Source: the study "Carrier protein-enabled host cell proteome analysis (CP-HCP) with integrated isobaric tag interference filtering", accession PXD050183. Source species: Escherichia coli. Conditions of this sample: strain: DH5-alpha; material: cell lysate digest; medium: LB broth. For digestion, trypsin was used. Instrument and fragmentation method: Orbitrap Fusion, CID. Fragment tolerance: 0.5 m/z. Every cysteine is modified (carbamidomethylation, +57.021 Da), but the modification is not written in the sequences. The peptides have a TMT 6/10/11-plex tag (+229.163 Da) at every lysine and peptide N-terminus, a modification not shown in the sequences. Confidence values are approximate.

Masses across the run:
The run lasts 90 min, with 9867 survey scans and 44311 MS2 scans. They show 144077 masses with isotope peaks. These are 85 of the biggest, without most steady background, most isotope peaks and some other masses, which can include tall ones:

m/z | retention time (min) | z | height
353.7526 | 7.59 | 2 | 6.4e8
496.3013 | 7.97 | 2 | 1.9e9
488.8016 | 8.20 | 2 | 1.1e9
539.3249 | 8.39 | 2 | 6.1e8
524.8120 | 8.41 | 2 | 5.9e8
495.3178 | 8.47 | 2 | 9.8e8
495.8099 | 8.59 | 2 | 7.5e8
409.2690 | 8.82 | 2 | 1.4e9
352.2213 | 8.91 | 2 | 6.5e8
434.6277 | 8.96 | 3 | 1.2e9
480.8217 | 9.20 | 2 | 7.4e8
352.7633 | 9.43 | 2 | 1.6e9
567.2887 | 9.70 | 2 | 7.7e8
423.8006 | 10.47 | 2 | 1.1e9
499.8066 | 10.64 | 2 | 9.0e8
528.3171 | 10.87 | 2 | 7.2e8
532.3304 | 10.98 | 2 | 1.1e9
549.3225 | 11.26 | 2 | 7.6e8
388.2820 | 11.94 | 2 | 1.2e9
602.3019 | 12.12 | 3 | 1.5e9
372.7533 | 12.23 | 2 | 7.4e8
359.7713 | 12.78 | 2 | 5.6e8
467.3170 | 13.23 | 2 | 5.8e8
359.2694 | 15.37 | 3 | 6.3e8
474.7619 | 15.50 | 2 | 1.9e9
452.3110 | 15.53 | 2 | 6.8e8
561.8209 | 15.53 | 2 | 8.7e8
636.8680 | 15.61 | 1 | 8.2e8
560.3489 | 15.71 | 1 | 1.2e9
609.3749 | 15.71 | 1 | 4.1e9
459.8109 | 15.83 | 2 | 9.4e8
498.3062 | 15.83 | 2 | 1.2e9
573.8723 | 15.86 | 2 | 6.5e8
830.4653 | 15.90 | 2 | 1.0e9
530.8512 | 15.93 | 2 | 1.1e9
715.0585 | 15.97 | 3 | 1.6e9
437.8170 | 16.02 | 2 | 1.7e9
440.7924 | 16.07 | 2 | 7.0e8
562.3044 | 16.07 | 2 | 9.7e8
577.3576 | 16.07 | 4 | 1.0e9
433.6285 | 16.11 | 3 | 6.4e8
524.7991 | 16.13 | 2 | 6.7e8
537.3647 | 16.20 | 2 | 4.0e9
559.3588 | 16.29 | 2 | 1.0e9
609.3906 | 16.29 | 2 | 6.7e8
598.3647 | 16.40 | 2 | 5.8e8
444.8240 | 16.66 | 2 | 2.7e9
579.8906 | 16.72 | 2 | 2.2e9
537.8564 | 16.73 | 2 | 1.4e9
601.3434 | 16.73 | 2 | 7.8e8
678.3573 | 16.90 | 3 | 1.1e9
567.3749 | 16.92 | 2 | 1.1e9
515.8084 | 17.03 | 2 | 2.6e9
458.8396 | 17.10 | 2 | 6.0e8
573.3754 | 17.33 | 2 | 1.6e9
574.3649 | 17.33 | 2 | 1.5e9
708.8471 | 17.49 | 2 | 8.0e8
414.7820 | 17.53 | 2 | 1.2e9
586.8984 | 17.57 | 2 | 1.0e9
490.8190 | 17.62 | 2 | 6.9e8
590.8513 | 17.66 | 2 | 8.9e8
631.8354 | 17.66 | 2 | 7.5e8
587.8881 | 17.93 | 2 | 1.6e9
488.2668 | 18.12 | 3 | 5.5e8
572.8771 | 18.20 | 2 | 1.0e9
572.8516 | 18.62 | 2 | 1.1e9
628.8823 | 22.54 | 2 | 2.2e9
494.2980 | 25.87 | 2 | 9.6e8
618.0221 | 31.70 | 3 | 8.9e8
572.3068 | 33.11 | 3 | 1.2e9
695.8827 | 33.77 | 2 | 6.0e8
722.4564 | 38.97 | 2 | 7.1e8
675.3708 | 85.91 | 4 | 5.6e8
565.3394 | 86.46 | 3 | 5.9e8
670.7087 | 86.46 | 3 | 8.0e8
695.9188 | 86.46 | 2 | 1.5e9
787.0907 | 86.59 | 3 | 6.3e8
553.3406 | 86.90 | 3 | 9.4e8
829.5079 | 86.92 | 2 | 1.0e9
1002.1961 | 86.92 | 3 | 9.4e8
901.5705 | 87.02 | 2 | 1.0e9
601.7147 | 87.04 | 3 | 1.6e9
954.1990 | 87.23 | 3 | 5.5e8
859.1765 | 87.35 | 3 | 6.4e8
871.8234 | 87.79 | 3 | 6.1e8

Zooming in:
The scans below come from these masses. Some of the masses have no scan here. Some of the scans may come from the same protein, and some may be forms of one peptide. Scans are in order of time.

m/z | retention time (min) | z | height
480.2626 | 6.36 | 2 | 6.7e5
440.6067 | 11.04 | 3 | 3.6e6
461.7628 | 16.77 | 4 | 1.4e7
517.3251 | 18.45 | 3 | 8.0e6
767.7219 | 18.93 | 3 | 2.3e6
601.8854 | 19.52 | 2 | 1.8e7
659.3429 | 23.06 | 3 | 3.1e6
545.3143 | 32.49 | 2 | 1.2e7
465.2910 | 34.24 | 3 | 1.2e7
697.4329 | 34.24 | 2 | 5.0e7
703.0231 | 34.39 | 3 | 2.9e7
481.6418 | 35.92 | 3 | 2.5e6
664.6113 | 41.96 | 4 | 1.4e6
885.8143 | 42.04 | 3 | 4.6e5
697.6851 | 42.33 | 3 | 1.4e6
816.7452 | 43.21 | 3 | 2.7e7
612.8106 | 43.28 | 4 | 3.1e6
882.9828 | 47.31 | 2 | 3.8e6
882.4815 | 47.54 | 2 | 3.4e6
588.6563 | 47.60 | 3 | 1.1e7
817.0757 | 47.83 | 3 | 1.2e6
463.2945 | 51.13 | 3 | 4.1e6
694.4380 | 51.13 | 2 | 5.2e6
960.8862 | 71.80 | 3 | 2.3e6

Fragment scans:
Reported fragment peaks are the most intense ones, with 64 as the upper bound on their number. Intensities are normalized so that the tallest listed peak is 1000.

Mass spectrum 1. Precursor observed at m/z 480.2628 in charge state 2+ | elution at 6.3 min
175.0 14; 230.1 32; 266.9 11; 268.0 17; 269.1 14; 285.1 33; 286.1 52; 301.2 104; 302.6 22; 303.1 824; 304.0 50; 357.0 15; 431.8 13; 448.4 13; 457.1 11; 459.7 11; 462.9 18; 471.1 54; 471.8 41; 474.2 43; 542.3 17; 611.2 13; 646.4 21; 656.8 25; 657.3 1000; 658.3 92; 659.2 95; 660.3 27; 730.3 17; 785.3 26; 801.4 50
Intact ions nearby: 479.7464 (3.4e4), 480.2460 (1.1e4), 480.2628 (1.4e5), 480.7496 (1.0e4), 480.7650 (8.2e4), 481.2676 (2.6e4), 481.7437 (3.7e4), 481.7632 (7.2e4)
Suggested sequence: APGSDQR
Confidence: good, 90%
Source protein: Luciferase-like monooxygenase (yhbW, P0ADV5)
Fragment annotation:
- 285.1: y(2)-H2O
- 286.1: y(2)-NH3
- 301.2: b(1)
- 303.1: y(2)
- 657.3: b(5)
- 658.3: b(5) iso1
- 659.2: y(6)
- 660.3: y(6) iso1
- 785.3: b(6)

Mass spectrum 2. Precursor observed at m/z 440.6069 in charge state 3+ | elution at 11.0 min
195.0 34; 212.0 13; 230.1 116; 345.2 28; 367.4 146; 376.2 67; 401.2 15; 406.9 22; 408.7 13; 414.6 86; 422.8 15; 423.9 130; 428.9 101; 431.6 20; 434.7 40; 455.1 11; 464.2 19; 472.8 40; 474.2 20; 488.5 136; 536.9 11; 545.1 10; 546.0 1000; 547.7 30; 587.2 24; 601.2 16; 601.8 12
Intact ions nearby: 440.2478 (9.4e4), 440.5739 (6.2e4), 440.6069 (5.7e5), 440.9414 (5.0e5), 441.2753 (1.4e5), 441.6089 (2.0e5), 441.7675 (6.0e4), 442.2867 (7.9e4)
Suggested sequence: unassigned

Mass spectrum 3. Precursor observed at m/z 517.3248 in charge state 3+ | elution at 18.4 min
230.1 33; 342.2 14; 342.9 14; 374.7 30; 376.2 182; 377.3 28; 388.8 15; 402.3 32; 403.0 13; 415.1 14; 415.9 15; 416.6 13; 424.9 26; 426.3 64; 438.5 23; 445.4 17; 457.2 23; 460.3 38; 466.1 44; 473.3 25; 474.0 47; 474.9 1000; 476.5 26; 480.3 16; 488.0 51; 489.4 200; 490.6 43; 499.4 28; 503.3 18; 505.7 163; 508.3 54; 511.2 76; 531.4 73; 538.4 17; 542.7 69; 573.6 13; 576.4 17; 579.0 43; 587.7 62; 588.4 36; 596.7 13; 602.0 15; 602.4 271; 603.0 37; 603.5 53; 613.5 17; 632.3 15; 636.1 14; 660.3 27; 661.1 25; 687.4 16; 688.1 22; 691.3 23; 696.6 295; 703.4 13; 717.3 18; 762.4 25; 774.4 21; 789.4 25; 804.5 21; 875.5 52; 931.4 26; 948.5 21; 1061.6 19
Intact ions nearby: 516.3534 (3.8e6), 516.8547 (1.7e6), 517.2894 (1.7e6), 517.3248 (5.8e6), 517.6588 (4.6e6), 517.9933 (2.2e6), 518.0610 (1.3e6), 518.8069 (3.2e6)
Suggested sequence: RYAGVGDIIK
Confidence: firm, 99%
Source protein: Large ribosomal subunit protein uL14 (rplN, P0ADY5)
Fragment annotation:
- 376.2: y(1)
- 377.3: y(1) iso1
- 474.9: b(7)²⁺
- 489.4: y(2)
- 490.6: y(2) iso1
- 602.4: y(3)
- 774.4: y(5)
- 948.5: b(7)

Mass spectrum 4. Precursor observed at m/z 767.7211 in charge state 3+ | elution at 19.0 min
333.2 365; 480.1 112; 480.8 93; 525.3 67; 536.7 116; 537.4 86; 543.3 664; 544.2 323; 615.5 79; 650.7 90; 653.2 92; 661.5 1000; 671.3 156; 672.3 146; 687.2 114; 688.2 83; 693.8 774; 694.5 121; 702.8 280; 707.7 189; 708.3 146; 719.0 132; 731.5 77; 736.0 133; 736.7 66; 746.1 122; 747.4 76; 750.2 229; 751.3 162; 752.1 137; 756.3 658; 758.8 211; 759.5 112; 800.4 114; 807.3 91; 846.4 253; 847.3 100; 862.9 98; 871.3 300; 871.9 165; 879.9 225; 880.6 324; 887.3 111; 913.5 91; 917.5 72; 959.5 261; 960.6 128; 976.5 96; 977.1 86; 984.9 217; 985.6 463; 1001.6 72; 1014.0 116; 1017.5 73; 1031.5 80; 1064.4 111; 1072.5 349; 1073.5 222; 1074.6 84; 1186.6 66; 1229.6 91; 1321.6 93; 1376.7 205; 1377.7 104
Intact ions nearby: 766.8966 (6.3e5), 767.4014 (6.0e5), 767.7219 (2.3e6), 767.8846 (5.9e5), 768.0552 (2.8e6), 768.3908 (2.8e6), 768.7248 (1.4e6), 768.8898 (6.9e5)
Suggested sequence: DGNACVLLNNNSEQPIGTR
Confidence: firm, 99%
Source protein: Large ribosomal subunit protein uL14 (rplN, P0ADY5)
Fragment annotation:
- 333.2: y(3)
- 525.3: y(5)-H2O
- 543.3: y(5)
- 544.2: y(5) iso1
- 615.5: y(11)²⁺
- 650.7: b(10)²⁺
- 671.3: y(6)
- 707.7: b(11)²⁺
- 800.4: y(7)
- 846.4: b(6)
- 847.3: b(6) iso1
- 879.9: b(14)²⁺
- 887.3: y(8)
- 959.5: b(7)
- 960.6: b(7) iso1
- 984.9: b(16)²⁺
- 1001.6: y(9)
- 1072.5: b(8)
- 1073.5: b(8) iso1
- 1186.6: b(9)
- 1229.6: y(11)

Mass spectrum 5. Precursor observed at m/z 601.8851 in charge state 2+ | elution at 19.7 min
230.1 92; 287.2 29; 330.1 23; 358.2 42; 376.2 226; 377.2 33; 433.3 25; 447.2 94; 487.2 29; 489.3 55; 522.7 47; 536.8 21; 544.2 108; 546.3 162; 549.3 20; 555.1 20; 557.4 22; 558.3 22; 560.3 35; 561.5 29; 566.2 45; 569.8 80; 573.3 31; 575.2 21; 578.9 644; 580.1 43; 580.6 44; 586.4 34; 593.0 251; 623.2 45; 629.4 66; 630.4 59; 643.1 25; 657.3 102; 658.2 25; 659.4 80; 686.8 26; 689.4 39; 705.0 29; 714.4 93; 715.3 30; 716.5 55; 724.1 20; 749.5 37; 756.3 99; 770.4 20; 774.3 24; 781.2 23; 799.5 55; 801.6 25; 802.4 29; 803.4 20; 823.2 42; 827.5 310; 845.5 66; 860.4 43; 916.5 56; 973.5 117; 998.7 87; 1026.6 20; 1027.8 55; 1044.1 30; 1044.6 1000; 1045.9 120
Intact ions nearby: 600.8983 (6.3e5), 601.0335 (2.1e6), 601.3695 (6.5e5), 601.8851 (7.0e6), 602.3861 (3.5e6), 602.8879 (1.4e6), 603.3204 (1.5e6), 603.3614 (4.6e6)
Suggested sequence: GAERLAK
Confidence: good, 90%
Source protein: Uncharacterized protein (Z1167, Q8X9R1)
Fragment annotation:
- 287.2: b(1)
- 330.1: a(2)
- 358.2: b(2)
- 376.2: y(1)
- 377.2: y(1) iso1
- 447.2: y(2)
- 487.2: b(3)
- 560.3: y(3)
- 593.0: precursor-H2O²⁺
- 716.5: y(4)
- 756.3: b(5)
- 799.5: a(6)
- 827.5: b(6)
- 845.5: y(5)
- 916.5: y(6)

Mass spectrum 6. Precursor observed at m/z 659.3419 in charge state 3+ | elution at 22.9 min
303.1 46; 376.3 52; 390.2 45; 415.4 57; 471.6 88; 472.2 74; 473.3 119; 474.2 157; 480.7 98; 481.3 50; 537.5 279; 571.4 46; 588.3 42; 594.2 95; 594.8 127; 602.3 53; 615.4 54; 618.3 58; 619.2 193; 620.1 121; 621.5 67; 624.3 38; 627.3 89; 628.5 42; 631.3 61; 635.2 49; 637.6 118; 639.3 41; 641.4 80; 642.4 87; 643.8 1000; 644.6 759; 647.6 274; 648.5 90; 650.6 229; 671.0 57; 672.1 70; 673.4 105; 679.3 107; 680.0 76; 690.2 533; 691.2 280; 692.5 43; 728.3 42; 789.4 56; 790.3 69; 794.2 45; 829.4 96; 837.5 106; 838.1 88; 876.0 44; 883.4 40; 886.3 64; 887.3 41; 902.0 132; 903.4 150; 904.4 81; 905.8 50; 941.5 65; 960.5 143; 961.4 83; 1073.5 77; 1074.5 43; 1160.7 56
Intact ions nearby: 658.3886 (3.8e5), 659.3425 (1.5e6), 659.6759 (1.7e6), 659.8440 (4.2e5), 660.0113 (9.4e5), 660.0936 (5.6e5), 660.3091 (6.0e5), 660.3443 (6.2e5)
Suggested sequence: IQEQTMLNVADNSGAR
Confidence: firm, 99%
Source protein: Large ribosomal subunit protein uL14 (rplN, P0ADY5)
Fragment annotation:
- 303.1: y(3)
- 390.2: y(4)
- 480.7: b(6)²⁺
- 594.2: b(8)²⁺
- 602.3: y(6)-NH3
- 619.2: y(6)
- 643.8: b(9)²⁺
- 679.3: b(10)²⁺
- 690.2: y(7)
- 691.2: y(7) iso1
- 728.3: b(4)
- 789.4: y(8)
- 829.4: b(5)
- 837.5: b(13)²⁺
- 886.3: y(9)-NH3
- 887.3: y(9)-NH3 iso1
- 903.4: y(9)
- 904.4: y(9) iso1
- 960.5: b(6)
- 961.4: b(6) iso1
- 1073.5: b(7)
- 1074.5: b(7) iso1

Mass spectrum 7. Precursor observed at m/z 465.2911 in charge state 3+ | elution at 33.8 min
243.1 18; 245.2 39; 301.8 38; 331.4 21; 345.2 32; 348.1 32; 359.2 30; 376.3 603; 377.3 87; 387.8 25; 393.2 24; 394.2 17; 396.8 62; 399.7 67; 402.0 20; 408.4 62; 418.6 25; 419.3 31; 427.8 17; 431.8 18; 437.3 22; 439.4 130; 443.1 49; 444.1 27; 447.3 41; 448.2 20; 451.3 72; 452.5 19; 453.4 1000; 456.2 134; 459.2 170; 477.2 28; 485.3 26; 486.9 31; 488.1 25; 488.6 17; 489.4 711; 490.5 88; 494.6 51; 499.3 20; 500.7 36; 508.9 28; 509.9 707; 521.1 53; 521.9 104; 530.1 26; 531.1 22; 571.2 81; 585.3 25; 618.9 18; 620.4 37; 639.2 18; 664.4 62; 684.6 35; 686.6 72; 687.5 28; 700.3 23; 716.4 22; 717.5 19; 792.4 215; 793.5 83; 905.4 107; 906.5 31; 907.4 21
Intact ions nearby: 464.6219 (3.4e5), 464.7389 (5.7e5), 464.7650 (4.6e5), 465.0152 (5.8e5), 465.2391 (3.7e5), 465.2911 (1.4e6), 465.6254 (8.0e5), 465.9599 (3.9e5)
Compared with scan 3, this peptide measures about 156.10 Da lighter. Shared peaks include that scan's y(1) and y(2). Moved by the same mass, divided by the ion's charge: that scan's b(7) to 792.4 (b(6) here), b(7)²⁺ to 396.8 (b(6)²⁺ here).
Suggested sequence: YAGVGDIIK
Confidence: firm, 99%
Source protein: Large ribosomal subunit protein uL14 (rplN, P0ADY5)
Fragment annotation:
- 376.3: y(1)
- 377.3: y(1) iso1
- 393.2: b(1)
- 396.8: b(6)²⁺
- 437.3: y(6)²⁺
- 453.4: b(7)²⁺
- 489.4: y(2)
- 490.5: y(2) iso1
- 509.9: b(8)²⁺
- 620.4: b(4)
- 717.5: y(4)
- 792.4: b(6)
- 793.5: b(6) iso1
- 905.4: b(7)
- 906.5: b(7) iso1

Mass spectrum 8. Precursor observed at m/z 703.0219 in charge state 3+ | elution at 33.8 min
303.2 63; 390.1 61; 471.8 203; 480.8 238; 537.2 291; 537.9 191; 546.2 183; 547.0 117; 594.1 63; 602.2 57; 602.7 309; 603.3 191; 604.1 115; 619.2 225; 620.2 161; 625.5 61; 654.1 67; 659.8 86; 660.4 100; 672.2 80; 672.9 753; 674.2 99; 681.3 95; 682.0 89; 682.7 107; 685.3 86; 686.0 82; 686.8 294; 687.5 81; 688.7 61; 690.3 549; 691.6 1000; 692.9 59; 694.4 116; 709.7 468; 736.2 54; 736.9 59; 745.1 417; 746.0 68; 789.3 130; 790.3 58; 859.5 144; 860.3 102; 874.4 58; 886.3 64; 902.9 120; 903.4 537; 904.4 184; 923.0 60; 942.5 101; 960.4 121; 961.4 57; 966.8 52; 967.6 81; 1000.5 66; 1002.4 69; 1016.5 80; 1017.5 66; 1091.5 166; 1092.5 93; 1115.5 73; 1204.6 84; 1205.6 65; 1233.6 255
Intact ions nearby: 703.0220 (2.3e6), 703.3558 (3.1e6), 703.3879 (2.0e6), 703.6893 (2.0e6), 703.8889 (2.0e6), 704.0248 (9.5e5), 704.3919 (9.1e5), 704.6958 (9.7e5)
Relative to scan 6, this peptide measures about 131.04 Da heavier. The peaks in common include that scan's y(3), y(4), y(6), y(7) and y(8). Moved by the same mass, divided by the ion's charge: scan 6's b(4) to 859.5 (b(5) here), b(5) to 960.4 (b(6) here), b(6) to 1091.5 (b(7) here), b(6)²⁺ to 546.2 (b(7)²⁺ here), b(7) to 1204.6 (b(8) here).
Suggested sequence: MIQEQTMLNVADNSGAR
Confidence: firm, 99%
Source protein: Large ribosomal subunit protein uL14 (rplN, P0ADY5)
Fragment annotation:
- 303.2: y(3)
- 390.1: y(4)
- 480.8: b(6)²⁺
- 546.2: b(7)²⁺
- 602.7: b(8)²⁺
- 619.2: y(6)
- 659.8: b(9)²⁺
- 672.2: y(7)-H2O
- 690.3: y(7)
- 709.7: b(10)²⁺
- 745.1: b(11)²⁺
- 789.3: y(8)
- 790.3: y(8) iso1
- 859.5: b(5)
- 860.3: b(5) iso1
- 874.4: y(16)²⁺
- 886.3: y(9)-NH3
- 902.9: b(14)²⁺
- 942.5: b(6)-H2O
- 960.4: b(6)
- 961.4: b(6) iso1
- 1016.5: y(10)
- 1017.5: y(10) iso1
- 1091.5: b(7)
- 1092.5: b(7) iso1
- 1204.6: b(8)
- 1205.6: b(8) iso1

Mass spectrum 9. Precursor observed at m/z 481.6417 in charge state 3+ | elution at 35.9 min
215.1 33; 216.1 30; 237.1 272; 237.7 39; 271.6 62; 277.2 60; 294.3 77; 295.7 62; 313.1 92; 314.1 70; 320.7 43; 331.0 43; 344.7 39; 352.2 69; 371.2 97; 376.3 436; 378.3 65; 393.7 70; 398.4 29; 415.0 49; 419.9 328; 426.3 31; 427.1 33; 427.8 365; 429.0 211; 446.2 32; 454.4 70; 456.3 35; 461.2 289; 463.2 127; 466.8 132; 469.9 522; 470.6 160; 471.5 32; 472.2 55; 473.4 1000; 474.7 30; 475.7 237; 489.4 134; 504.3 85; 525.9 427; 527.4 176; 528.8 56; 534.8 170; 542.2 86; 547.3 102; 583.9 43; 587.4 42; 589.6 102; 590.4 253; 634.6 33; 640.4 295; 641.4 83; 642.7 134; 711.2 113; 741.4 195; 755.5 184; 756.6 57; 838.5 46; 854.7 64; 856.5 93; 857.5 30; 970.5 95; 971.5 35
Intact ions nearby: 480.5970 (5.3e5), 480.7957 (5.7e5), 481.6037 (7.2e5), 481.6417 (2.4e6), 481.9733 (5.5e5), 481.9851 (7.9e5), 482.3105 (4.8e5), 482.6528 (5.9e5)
Suggested sequence: IIAIDTNPK
Confidence: firm, 99%
Source protein: S-(hydroxymethyl)glutathione dehydrogenase (frmA, Q8X5J4)
Fragment annotation:
- 294.3: y(3)²⁺
- 320.7: b(4)²⁺
- 344.7: y(4)²⁺
- 376.3: y(1)
- 378.3: b(5)²⁺
- 419.9: b(6)-H2O²⁺
- 473.4: y(2)
- 475.7: precursor-H2O³⁺
- 527.4: b(3)
- 587.4: y(3)
- 640.4: b(4)
- 641.4: b(4) iso1
- 755.5: b(5)
- 756.6: b(5) iso1
- 838.5: b(6)-H2O
- 856.5: b(6)
- 857.5: b(6) iso1
- 970.5: b(7) or y(7)-NH3

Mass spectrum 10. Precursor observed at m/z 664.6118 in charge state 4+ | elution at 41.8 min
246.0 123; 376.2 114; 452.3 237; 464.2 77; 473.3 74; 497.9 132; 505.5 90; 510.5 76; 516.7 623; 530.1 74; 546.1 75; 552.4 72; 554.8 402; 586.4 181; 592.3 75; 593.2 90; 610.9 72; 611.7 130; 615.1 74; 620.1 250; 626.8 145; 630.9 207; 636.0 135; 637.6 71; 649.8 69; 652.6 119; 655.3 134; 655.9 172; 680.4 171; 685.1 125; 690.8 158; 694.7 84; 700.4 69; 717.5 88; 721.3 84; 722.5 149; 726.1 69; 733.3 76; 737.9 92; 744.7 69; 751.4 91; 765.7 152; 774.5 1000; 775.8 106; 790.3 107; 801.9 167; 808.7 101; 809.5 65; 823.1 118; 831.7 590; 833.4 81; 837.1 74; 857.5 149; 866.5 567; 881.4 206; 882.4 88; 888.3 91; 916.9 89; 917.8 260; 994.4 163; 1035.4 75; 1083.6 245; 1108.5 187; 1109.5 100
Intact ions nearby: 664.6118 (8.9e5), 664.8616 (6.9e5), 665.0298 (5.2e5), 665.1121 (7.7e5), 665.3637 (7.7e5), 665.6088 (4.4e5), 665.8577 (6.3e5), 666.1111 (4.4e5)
Suggested sequence: FGATDCINPNDYDKPIK
Confidence: firm, 99%
Source protein: S-(hydroxymethyl)glutathione dehydrogenase (frmA, Q8X5J4)
Fragment annotation:
- 376.2: y(1)
- 516.7: y(9)³⁺
- 530.1: y(5)²⁺
- 554.8: b(8)²⁺ or y(10)³⁺
- 586.4: y(3)
- 592.3: y(11)³⁺
- 721.3: b(5)
- 726.1: y(8)²⁺
- 774.5: y(9)²⁺
- 790.3: b(12)-H2O²⁺
- 831.7: y(10)²⁺
- 881.4: b(6)
- 882.4: b(6) iso1
- 888.3: y(11)²⁺
- 994.4: b(7)
- 1035.4: b(14)²⁺
- 1108.5: b(8)
- 1109.5: b(8) iso1

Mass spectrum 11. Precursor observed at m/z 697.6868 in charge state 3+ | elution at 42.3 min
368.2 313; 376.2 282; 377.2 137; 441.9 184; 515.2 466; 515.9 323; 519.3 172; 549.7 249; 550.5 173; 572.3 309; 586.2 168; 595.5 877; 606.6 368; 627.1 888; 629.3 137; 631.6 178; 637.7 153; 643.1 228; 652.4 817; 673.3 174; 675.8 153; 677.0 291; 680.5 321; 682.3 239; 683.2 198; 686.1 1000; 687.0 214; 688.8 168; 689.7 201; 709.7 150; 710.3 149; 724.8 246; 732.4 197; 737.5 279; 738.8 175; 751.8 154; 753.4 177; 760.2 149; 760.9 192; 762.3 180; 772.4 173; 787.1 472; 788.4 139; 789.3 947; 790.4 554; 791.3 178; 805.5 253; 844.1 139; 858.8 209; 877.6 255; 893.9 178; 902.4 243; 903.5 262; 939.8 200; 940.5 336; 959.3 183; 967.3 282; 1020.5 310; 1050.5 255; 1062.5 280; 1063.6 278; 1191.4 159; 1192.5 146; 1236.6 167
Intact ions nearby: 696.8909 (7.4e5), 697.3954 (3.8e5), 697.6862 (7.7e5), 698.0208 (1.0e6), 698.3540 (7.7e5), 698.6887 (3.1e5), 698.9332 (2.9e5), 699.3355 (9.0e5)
Suggested sequence: GIDHTFECIGNVNVMR
Confidence: firm, 99%
Source protein: S-(hydroxymethyl)glutathione dehydrogenase (frmA, Q8X5J4)
Fragment annotation:
- 515.2: b(3) or b(7)²⁺
- 519.3: y(4)
- 595.5: b(8)²⁺
- 652.4: b(4)
- 680.5: b(10)²⁺
- 732.4: y(6)
- 737.5: b(11)²⁺
- 753.4: b(5)
- 772.4: y(7)-NH3
- 787.1: b(12)²⁺
- 789.3: y(7)
- 790.4: y(7) iso1
- 844.1: b(13)²⁺
- 893.9: b(14)²⁺ or y(15)-H2O²⁺
- 902.4: y(8)
- 959.3: b(15)²⁺
- 1062.5: y(9)
- 1191.4: y(10)
- 1192.5: y(10) iso1

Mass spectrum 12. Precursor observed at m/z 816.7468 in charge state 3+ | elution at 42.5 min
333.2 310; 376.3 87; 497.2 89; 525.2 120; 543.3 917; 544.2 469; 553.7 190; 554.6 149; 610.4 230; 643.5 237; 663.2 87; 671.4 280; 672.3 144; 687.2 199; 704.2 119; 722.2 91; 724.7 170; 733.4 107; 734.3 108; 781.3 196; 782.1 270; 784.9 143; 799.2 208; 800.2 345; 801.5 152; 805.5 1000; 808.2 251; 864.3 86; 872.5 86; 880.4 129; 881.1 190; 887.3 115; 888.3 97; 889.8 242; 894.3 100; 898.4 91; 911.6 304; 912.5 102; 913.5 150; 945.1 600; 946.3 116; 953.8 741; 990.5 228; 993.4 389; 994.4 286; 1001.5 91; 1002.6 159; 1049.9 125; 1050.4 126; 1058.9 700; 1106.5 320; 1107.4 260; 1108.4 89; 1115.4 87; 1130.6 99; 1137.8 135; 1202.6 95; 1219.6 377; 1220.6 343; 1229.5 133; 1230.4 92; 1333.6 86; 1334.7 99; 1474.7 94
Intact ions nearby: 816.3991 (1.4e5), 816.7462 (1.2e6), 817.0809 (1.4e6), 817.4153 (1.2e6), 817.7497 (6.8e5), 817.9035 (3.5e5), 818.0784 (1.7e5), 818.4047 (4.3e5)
Against scan 4, the neutral mass is about 147.08 Da heavier. Shared peaks include scan 4's y(3), y(5), y(6), y(7), y(8), y(9) and y(11). Shifted by that mass, divided by the ion's charge: scan 4's b(6) to 993.4 (b(7) here), b(7) to 1106.5 (b(8) here), b(8) to 1219.6 (b(9) here), b(9) to 1333.6 (b(10) here), b(11)²⁺ to 781.3 (b(12)²⁺ here).
Suggested sequence: FDGNACVLLNNNSEQPIGTR
Confidence: firm, 99%
Source protein: Large ribosomal subunit protein uL14 (rplN, P0ADY5)
Fragment annotation:
- 333.2: y(3)
- 543.3: y(5)
- 671.4: y(6)
- 672.3: y(6) iso1
- 734.3: b(5)
- 781.3: b(12)²⁺
- 800.2: y(7)
- 880.4: b(14)-H2O²⁺
- 887.3: y(8)
- 894.3: b(6)
- 953.8: b(15)²⁺
- 993.4: b(7)
- 994.4: b(7) iso1
- 1001.5: y(9)
- 1058.9: b(17)²⁺
- 1106.5: b(8)
- 1107.4: b(8) iso1
- 1115.4: y(10)
- 1137.8: b(19)²⁺
- 1202.6: b(9)-NH3
- 1219.6: b(9)
- 1220.6: b(9) iso1
- 1229.5: y(11)
- 1230.4: y(11) iso1
- 1333.6: b(10)

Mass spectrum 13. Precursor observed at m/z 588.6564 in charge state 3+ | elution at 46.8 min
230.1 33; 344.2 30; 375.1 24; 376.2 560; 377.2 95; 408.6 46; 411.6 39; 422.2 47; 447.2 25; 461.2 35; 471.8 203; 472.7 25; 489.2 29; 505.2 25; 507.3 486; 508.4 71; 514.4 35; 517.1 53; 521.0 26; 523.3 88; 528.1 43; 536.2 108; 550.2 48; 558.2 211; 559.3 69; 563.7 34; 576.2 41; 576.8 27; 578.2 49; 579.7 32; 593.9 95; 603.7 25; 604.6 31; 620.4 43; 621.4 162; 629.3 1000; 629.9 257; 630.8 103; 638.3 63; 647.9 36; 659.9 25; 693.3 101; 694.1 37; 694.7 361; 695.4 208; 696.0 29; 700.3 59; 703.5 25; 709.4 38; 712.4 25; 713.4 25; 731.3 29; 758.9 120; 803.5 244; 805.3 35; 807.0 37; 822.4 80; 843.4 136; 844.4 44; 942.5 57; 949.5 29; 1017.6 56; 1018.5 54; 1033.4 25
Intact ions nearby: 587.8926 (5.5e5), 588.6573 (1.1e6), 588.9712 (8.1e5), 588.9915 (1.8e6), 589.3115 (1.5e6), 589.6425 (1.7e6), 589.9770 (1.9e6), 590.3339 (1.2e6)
Suggested sequence: SQLPGMVEDAMK
Confidence: firm, 99%
Source protein: S-(hydroxymethyl)glutathione dehydrogenase (frmA, Q8X5J4)
Fragment annotation:
- 376.2: y(1)
- 377.2: y(1) iso1
- 422.2: b(6)²⁺
- 461.2: y(6)²⁺
- 471.8: b(7)²⁺
- 507.3: y(2)
- 508.4: y(2) iso1
- 536.2: b(8)²⁺
- 558.2: b(3)
- 559.3: b(3) iso1
- 578.2: y(3)
- 593.9: b(9)²⁺
- 629.3: b(10)²⁺
- 693.3: y(4)
- 694.7: b(11)²⁺
- 712.4: b(5)
- 805.3: y(5)-NH3
- 822.4: y(5)
- 843.4: b(6)
- 844.4: b(6) iso1
- 942.5: b(7)

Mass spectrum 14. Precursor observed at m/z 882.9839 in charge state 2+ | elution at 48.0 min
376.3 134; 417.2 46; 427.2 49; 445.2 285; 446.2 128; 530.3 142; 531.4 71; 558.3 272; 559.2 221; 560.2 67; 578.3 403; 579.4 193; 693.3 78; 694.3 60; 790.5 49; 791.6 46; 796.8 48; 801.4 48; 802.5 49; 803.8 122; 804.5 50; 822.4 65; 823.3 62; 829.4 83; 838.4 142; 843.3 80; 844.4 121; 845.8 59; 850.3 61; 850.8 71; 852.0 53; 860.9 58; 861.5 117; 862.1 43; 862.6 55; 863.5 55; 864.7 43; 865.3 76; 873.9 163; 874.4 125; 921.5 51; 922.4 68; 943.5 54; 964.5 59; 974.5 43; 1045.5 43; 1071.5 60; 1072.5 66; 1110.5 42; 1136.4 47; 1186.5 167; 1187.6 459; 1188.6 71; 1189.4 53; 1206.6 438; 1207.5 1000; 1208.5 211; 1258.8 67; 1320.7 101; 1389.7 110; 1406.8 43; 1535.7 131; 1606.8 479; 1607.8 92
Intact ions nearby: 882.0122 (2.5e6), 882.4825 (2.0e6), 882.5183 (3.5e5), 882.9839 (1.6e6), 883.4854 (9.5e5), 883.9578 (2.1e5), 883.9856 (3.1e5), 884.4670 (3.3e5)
Against scan 13, the neutral mass is about 1.01 Da heavier. The peaks in common include scan 13's y(1), y(3), y(4) and y(5).
Suggested sequence: SQ[Deamidated]LPGMVEDAMK
Confidence: tentative, 60%
Alternative assignments: SQLPGMVEDAMK isolated at M+1 (speculative, 25%)
Source protein: S-(hydroxymethyl)glutathione dehydrogenase (frmA, Q8X5J4)
Fragment annotation under the best match:
- 376.3: y(1)
- 446.2: b(2)
- 578.3: y(3)
- 579.4: y(3) iso1
- 693.3: y(4)
- 822.4: y(5)
- 844.4: b(6)
- 873.9: precursor-H2O²⁺
- 921.5: y(6)
- 943.5: b(7)
- 1072.5: b(8)
- 1187.6: b(9)
- 1206.6: y(9)
- 1389.7: b(11)

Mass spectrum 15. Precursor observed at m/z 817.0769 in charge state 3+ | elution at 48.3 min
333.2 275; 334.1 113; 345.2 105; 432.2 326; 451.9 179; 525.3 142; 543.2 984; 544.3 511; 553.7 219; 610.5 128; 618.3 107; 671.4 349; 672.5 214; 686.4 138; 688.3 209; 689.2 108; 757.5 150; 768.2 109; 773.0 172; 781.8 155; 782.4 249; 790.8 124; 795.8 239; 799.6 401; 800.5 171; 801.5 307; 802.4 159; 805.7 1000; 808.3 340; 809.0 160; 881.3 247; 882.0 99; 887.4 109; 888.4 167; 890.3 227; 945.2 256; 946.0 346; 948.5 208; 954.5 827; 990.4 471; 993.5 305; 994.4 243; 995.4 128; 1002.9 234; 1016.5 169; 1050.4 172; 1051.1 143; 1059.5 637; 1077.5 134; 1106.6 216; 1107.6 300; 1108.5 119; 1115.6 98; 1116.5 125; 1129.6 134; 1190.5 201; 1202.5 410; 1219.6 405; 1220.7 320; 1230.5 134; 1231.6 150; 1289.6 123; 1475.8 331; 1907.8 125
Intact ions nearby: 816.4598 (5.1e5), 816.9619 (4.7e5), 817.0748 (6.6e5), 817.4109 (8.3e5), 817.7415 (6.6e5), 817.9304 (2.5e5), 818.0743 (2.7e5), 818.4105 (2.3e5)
Relative to scan 12, the neutral mass is about 0.99 Da heavier. The peaks in common include scan 12's b(8), b(9), b(12)²⁺, y(3), y(5), y(6) and y(8).
Suggested sequence: FDGNACVLLNNN[Deamidated]SEQPIGTR
Confidence: tentative, 55%
Alternative assignments: FDGNACVLLN[Deamidated]NNSEQPIGTR (speculative, 25%); FDGNACVLLNN[Deamidated]NSEQPIGTR (speculative, 15%)
Source protein: Large ribosomal subunit protein uL14 (rplN, P0ADY5)
Fragment annotation under the best match:
- 333.2: y(3)
- 525.3: y(5)-H2O
- 543.2: y(5)
- 610.5: b(9)²⁺
- 671.4: y(6)
- 773.0: b(12)-H2O²⁺
- 781.8: b(12)²⁺
- 887.4: y(8)
- 890.3: b(14)²⁺
- 945.2: b(15)-H2O²⁺
- 993.5: b(7) or b(16)-H2O²⁺
- 1002.9: b(16)²⁺
- 1059.5: b(17)²⁺
- 1106.6: b(8)
- 1116.5: y(10)
- 1219.6: b(9)
- 1220.7: b(9) iso1
- 1230.5: y(11)

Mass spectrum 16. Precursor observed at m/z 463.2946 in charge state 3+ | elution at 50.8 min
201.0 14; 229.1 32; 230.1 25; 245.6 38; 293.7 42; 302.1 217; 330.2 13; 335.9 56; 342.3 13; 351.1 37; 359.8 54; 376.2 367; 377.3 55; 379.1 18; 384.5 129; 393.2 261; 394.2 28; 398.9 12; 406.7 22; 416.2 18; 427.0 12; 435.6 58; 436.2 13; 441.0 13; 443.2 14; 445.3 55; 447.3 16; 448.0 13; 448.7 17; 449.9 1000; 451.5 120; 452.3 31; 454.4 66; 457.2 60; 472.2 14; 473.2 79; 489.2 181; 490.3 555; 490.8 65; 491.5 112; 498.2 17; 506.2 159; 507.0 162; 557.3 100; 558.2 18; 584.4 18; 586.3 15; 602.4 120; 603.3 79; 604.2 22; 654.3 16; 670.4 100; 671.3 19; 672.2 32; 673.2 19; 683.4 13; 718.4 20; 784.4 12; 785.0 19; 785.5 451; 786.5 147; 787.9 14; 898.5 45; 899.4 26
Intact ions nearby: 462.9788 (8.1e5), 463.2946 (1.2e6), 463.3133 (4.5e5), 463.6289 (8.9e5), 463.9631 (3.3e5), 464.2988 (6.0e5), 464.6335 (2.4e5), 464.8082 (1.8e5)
Suggested sequence: DVLLDINK
Confidence: firm, 99%
Source protein: S-(hydroxymethyl)glutathione dehydrogenase (frmA, Q8X5J4)
Fragment annotation:
- 245.6: y(2)²⁺
- 302.1: y(3)²⁺
- 359.8: y(4)²⁺
- 376.2: y(1)
- 377.3: y(1) iso1
- 393.2: b(5)²⁺
- 449.9: b(6)²⁺
- 490.3: y(2)
- 507.0: b(7)²⁺
- 557.3: b(3)
- 558.2: b(3) iso1
- 670.4: b(4)
- 671.3: b(4) iso1
- 785.5: b(5)
- 786.5: b(5) iso1
- 898.5: b(6)
- 899.4: b(6) iso1

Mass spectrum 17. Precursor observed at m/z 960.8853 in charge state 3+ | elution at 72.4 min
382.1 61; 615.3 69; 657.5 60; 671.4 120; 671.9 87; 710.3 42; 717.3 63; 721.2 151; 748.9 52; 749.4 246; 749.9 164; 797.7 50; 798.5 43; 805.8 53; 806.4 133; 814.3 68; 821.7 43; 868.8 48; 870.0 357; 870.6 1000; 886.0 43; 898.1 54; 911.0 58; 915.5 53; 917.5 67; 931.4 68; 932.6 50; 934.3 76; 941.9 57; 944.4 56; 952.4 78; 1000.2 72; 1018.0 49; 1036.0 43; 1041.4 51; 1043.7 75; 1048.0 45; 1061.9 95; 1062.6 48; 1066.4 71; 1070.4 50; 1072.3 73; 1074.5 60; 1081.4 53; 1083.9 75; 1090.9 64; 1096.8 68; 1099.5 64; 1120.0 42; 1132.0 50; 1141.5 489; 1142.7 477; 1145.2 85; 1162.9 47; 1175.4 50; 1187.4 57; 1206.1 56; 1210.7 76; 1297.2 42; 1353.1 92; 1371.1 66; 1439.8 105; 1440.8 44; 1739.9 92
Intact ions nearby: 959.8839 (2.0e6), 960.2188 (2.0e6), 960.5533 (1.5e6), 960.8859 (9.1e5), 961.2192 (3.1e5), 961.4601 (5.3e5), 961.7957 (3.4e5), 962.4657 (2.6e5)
Suggested sequence: EQSKPVTIVGLQPEEGSSIPGIR isolated at M+1
Confidence: fair, 80%
Alternative assignments: EQ[Deamidated]SKPVTIVGLQPEEGSSIPGIR (speculative, 5%)
Source protein: Cysteine synthase B (cysM, P16703)
Fragment annotation under the best match:
- 671.4: b(8)²⁺
- 721.2: b(9)²⁺
- 749.4: b(10)²⁺
- 806.4: b(11)²⁺
- 870.0: b(12)²⁺
- 915.5: y(9)
- 931.4: b(4)
- 932.6: b(4) iso1
- 1141.5: y(11)
- 1353.1: b(22)²⁺
- 1439.8: y(14)

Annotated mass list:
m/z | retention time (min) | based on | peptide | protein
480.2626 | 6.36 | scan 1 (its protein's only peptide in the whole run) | APGSDQR | yhbW (rests on one peptide)
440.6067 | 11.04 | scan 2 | not assigned | -
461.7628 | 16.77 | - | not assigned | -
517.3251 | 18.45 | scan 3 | RYAGVGDIIK | rplN
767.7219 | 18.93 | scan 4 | DGNACVLLNNNSEQPIGTR | rplN
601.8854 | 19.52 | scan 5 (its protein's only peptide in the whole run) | GAERLAK | Uncharacterized protein (Q8X9R1) (rests on one peptide)
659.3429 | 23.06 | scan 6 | IQEQTMLNVADNSGAR | rplN
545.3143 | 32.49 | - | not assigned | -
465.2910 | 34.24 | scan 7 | YAGVGDIIK | rplN
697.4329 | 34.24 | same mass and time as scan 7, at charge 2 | YAGVGDIIK | rplN
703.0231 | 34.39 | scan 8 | MIQEQTMLNVADNSGAR | rplN
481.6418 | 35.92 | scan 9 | IIAIDTNPK | frmA
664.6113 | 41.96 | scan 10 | FGATDCINPNDYDKPIK | frmA
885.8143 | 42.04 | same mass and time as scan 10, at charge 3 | FGATDCINPNDYDKPIK | frmA
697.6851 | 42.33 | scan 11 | GIDHTFECIGNVNVMR | frmA
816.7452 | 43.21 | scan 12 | FDGNACVLLNNNSEQPIGTR | rplN
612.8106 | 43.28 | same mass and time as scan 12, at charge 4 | FDGNACVLLNNNSEQPIGTR | rplN
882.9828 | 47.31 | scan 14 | SQ[Deamidated]LPGMVEDAMK (uncertain) | frmA
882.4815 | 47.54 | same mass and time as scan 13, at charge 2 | SQLPGMVEDAMK | frmA
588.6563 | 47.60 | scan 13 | SQLPGMVEDAMK | frmA
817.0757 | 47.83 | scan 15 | FDGNACVLLNNN[Deamidated]SEQPIGTR (site uncertain) | rplN
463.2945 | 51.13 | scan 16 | DVLLDINK | frmA
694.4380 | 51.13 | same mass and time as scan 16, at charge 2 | DVLLDINK | frmA
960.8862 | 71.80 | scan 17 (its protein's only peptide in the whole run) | EQSKPVTIVGLQPEEGSSIPGIR isolated at M+1 (uncertain) | cysM (rests on one peptide)

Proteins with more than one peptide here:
- Scans 3, 4, 6, 7, 8, 12 and 15: 6 peptides of Large ribosomal subunit protein uL14 (rplN, P0ADY5). These scans cover residues 1-17, 31-40 and 79-98 of its 123 residues.
- Scans 9, 10, 11, 13, 14 and 16: 5 peptides of S-(hydroxymethyl)glutathione dehydrogenase (frmA, Q8X5J4). These scans cover residues 214-222, 230-254, 256-271 and 321-332 of its 369 residues.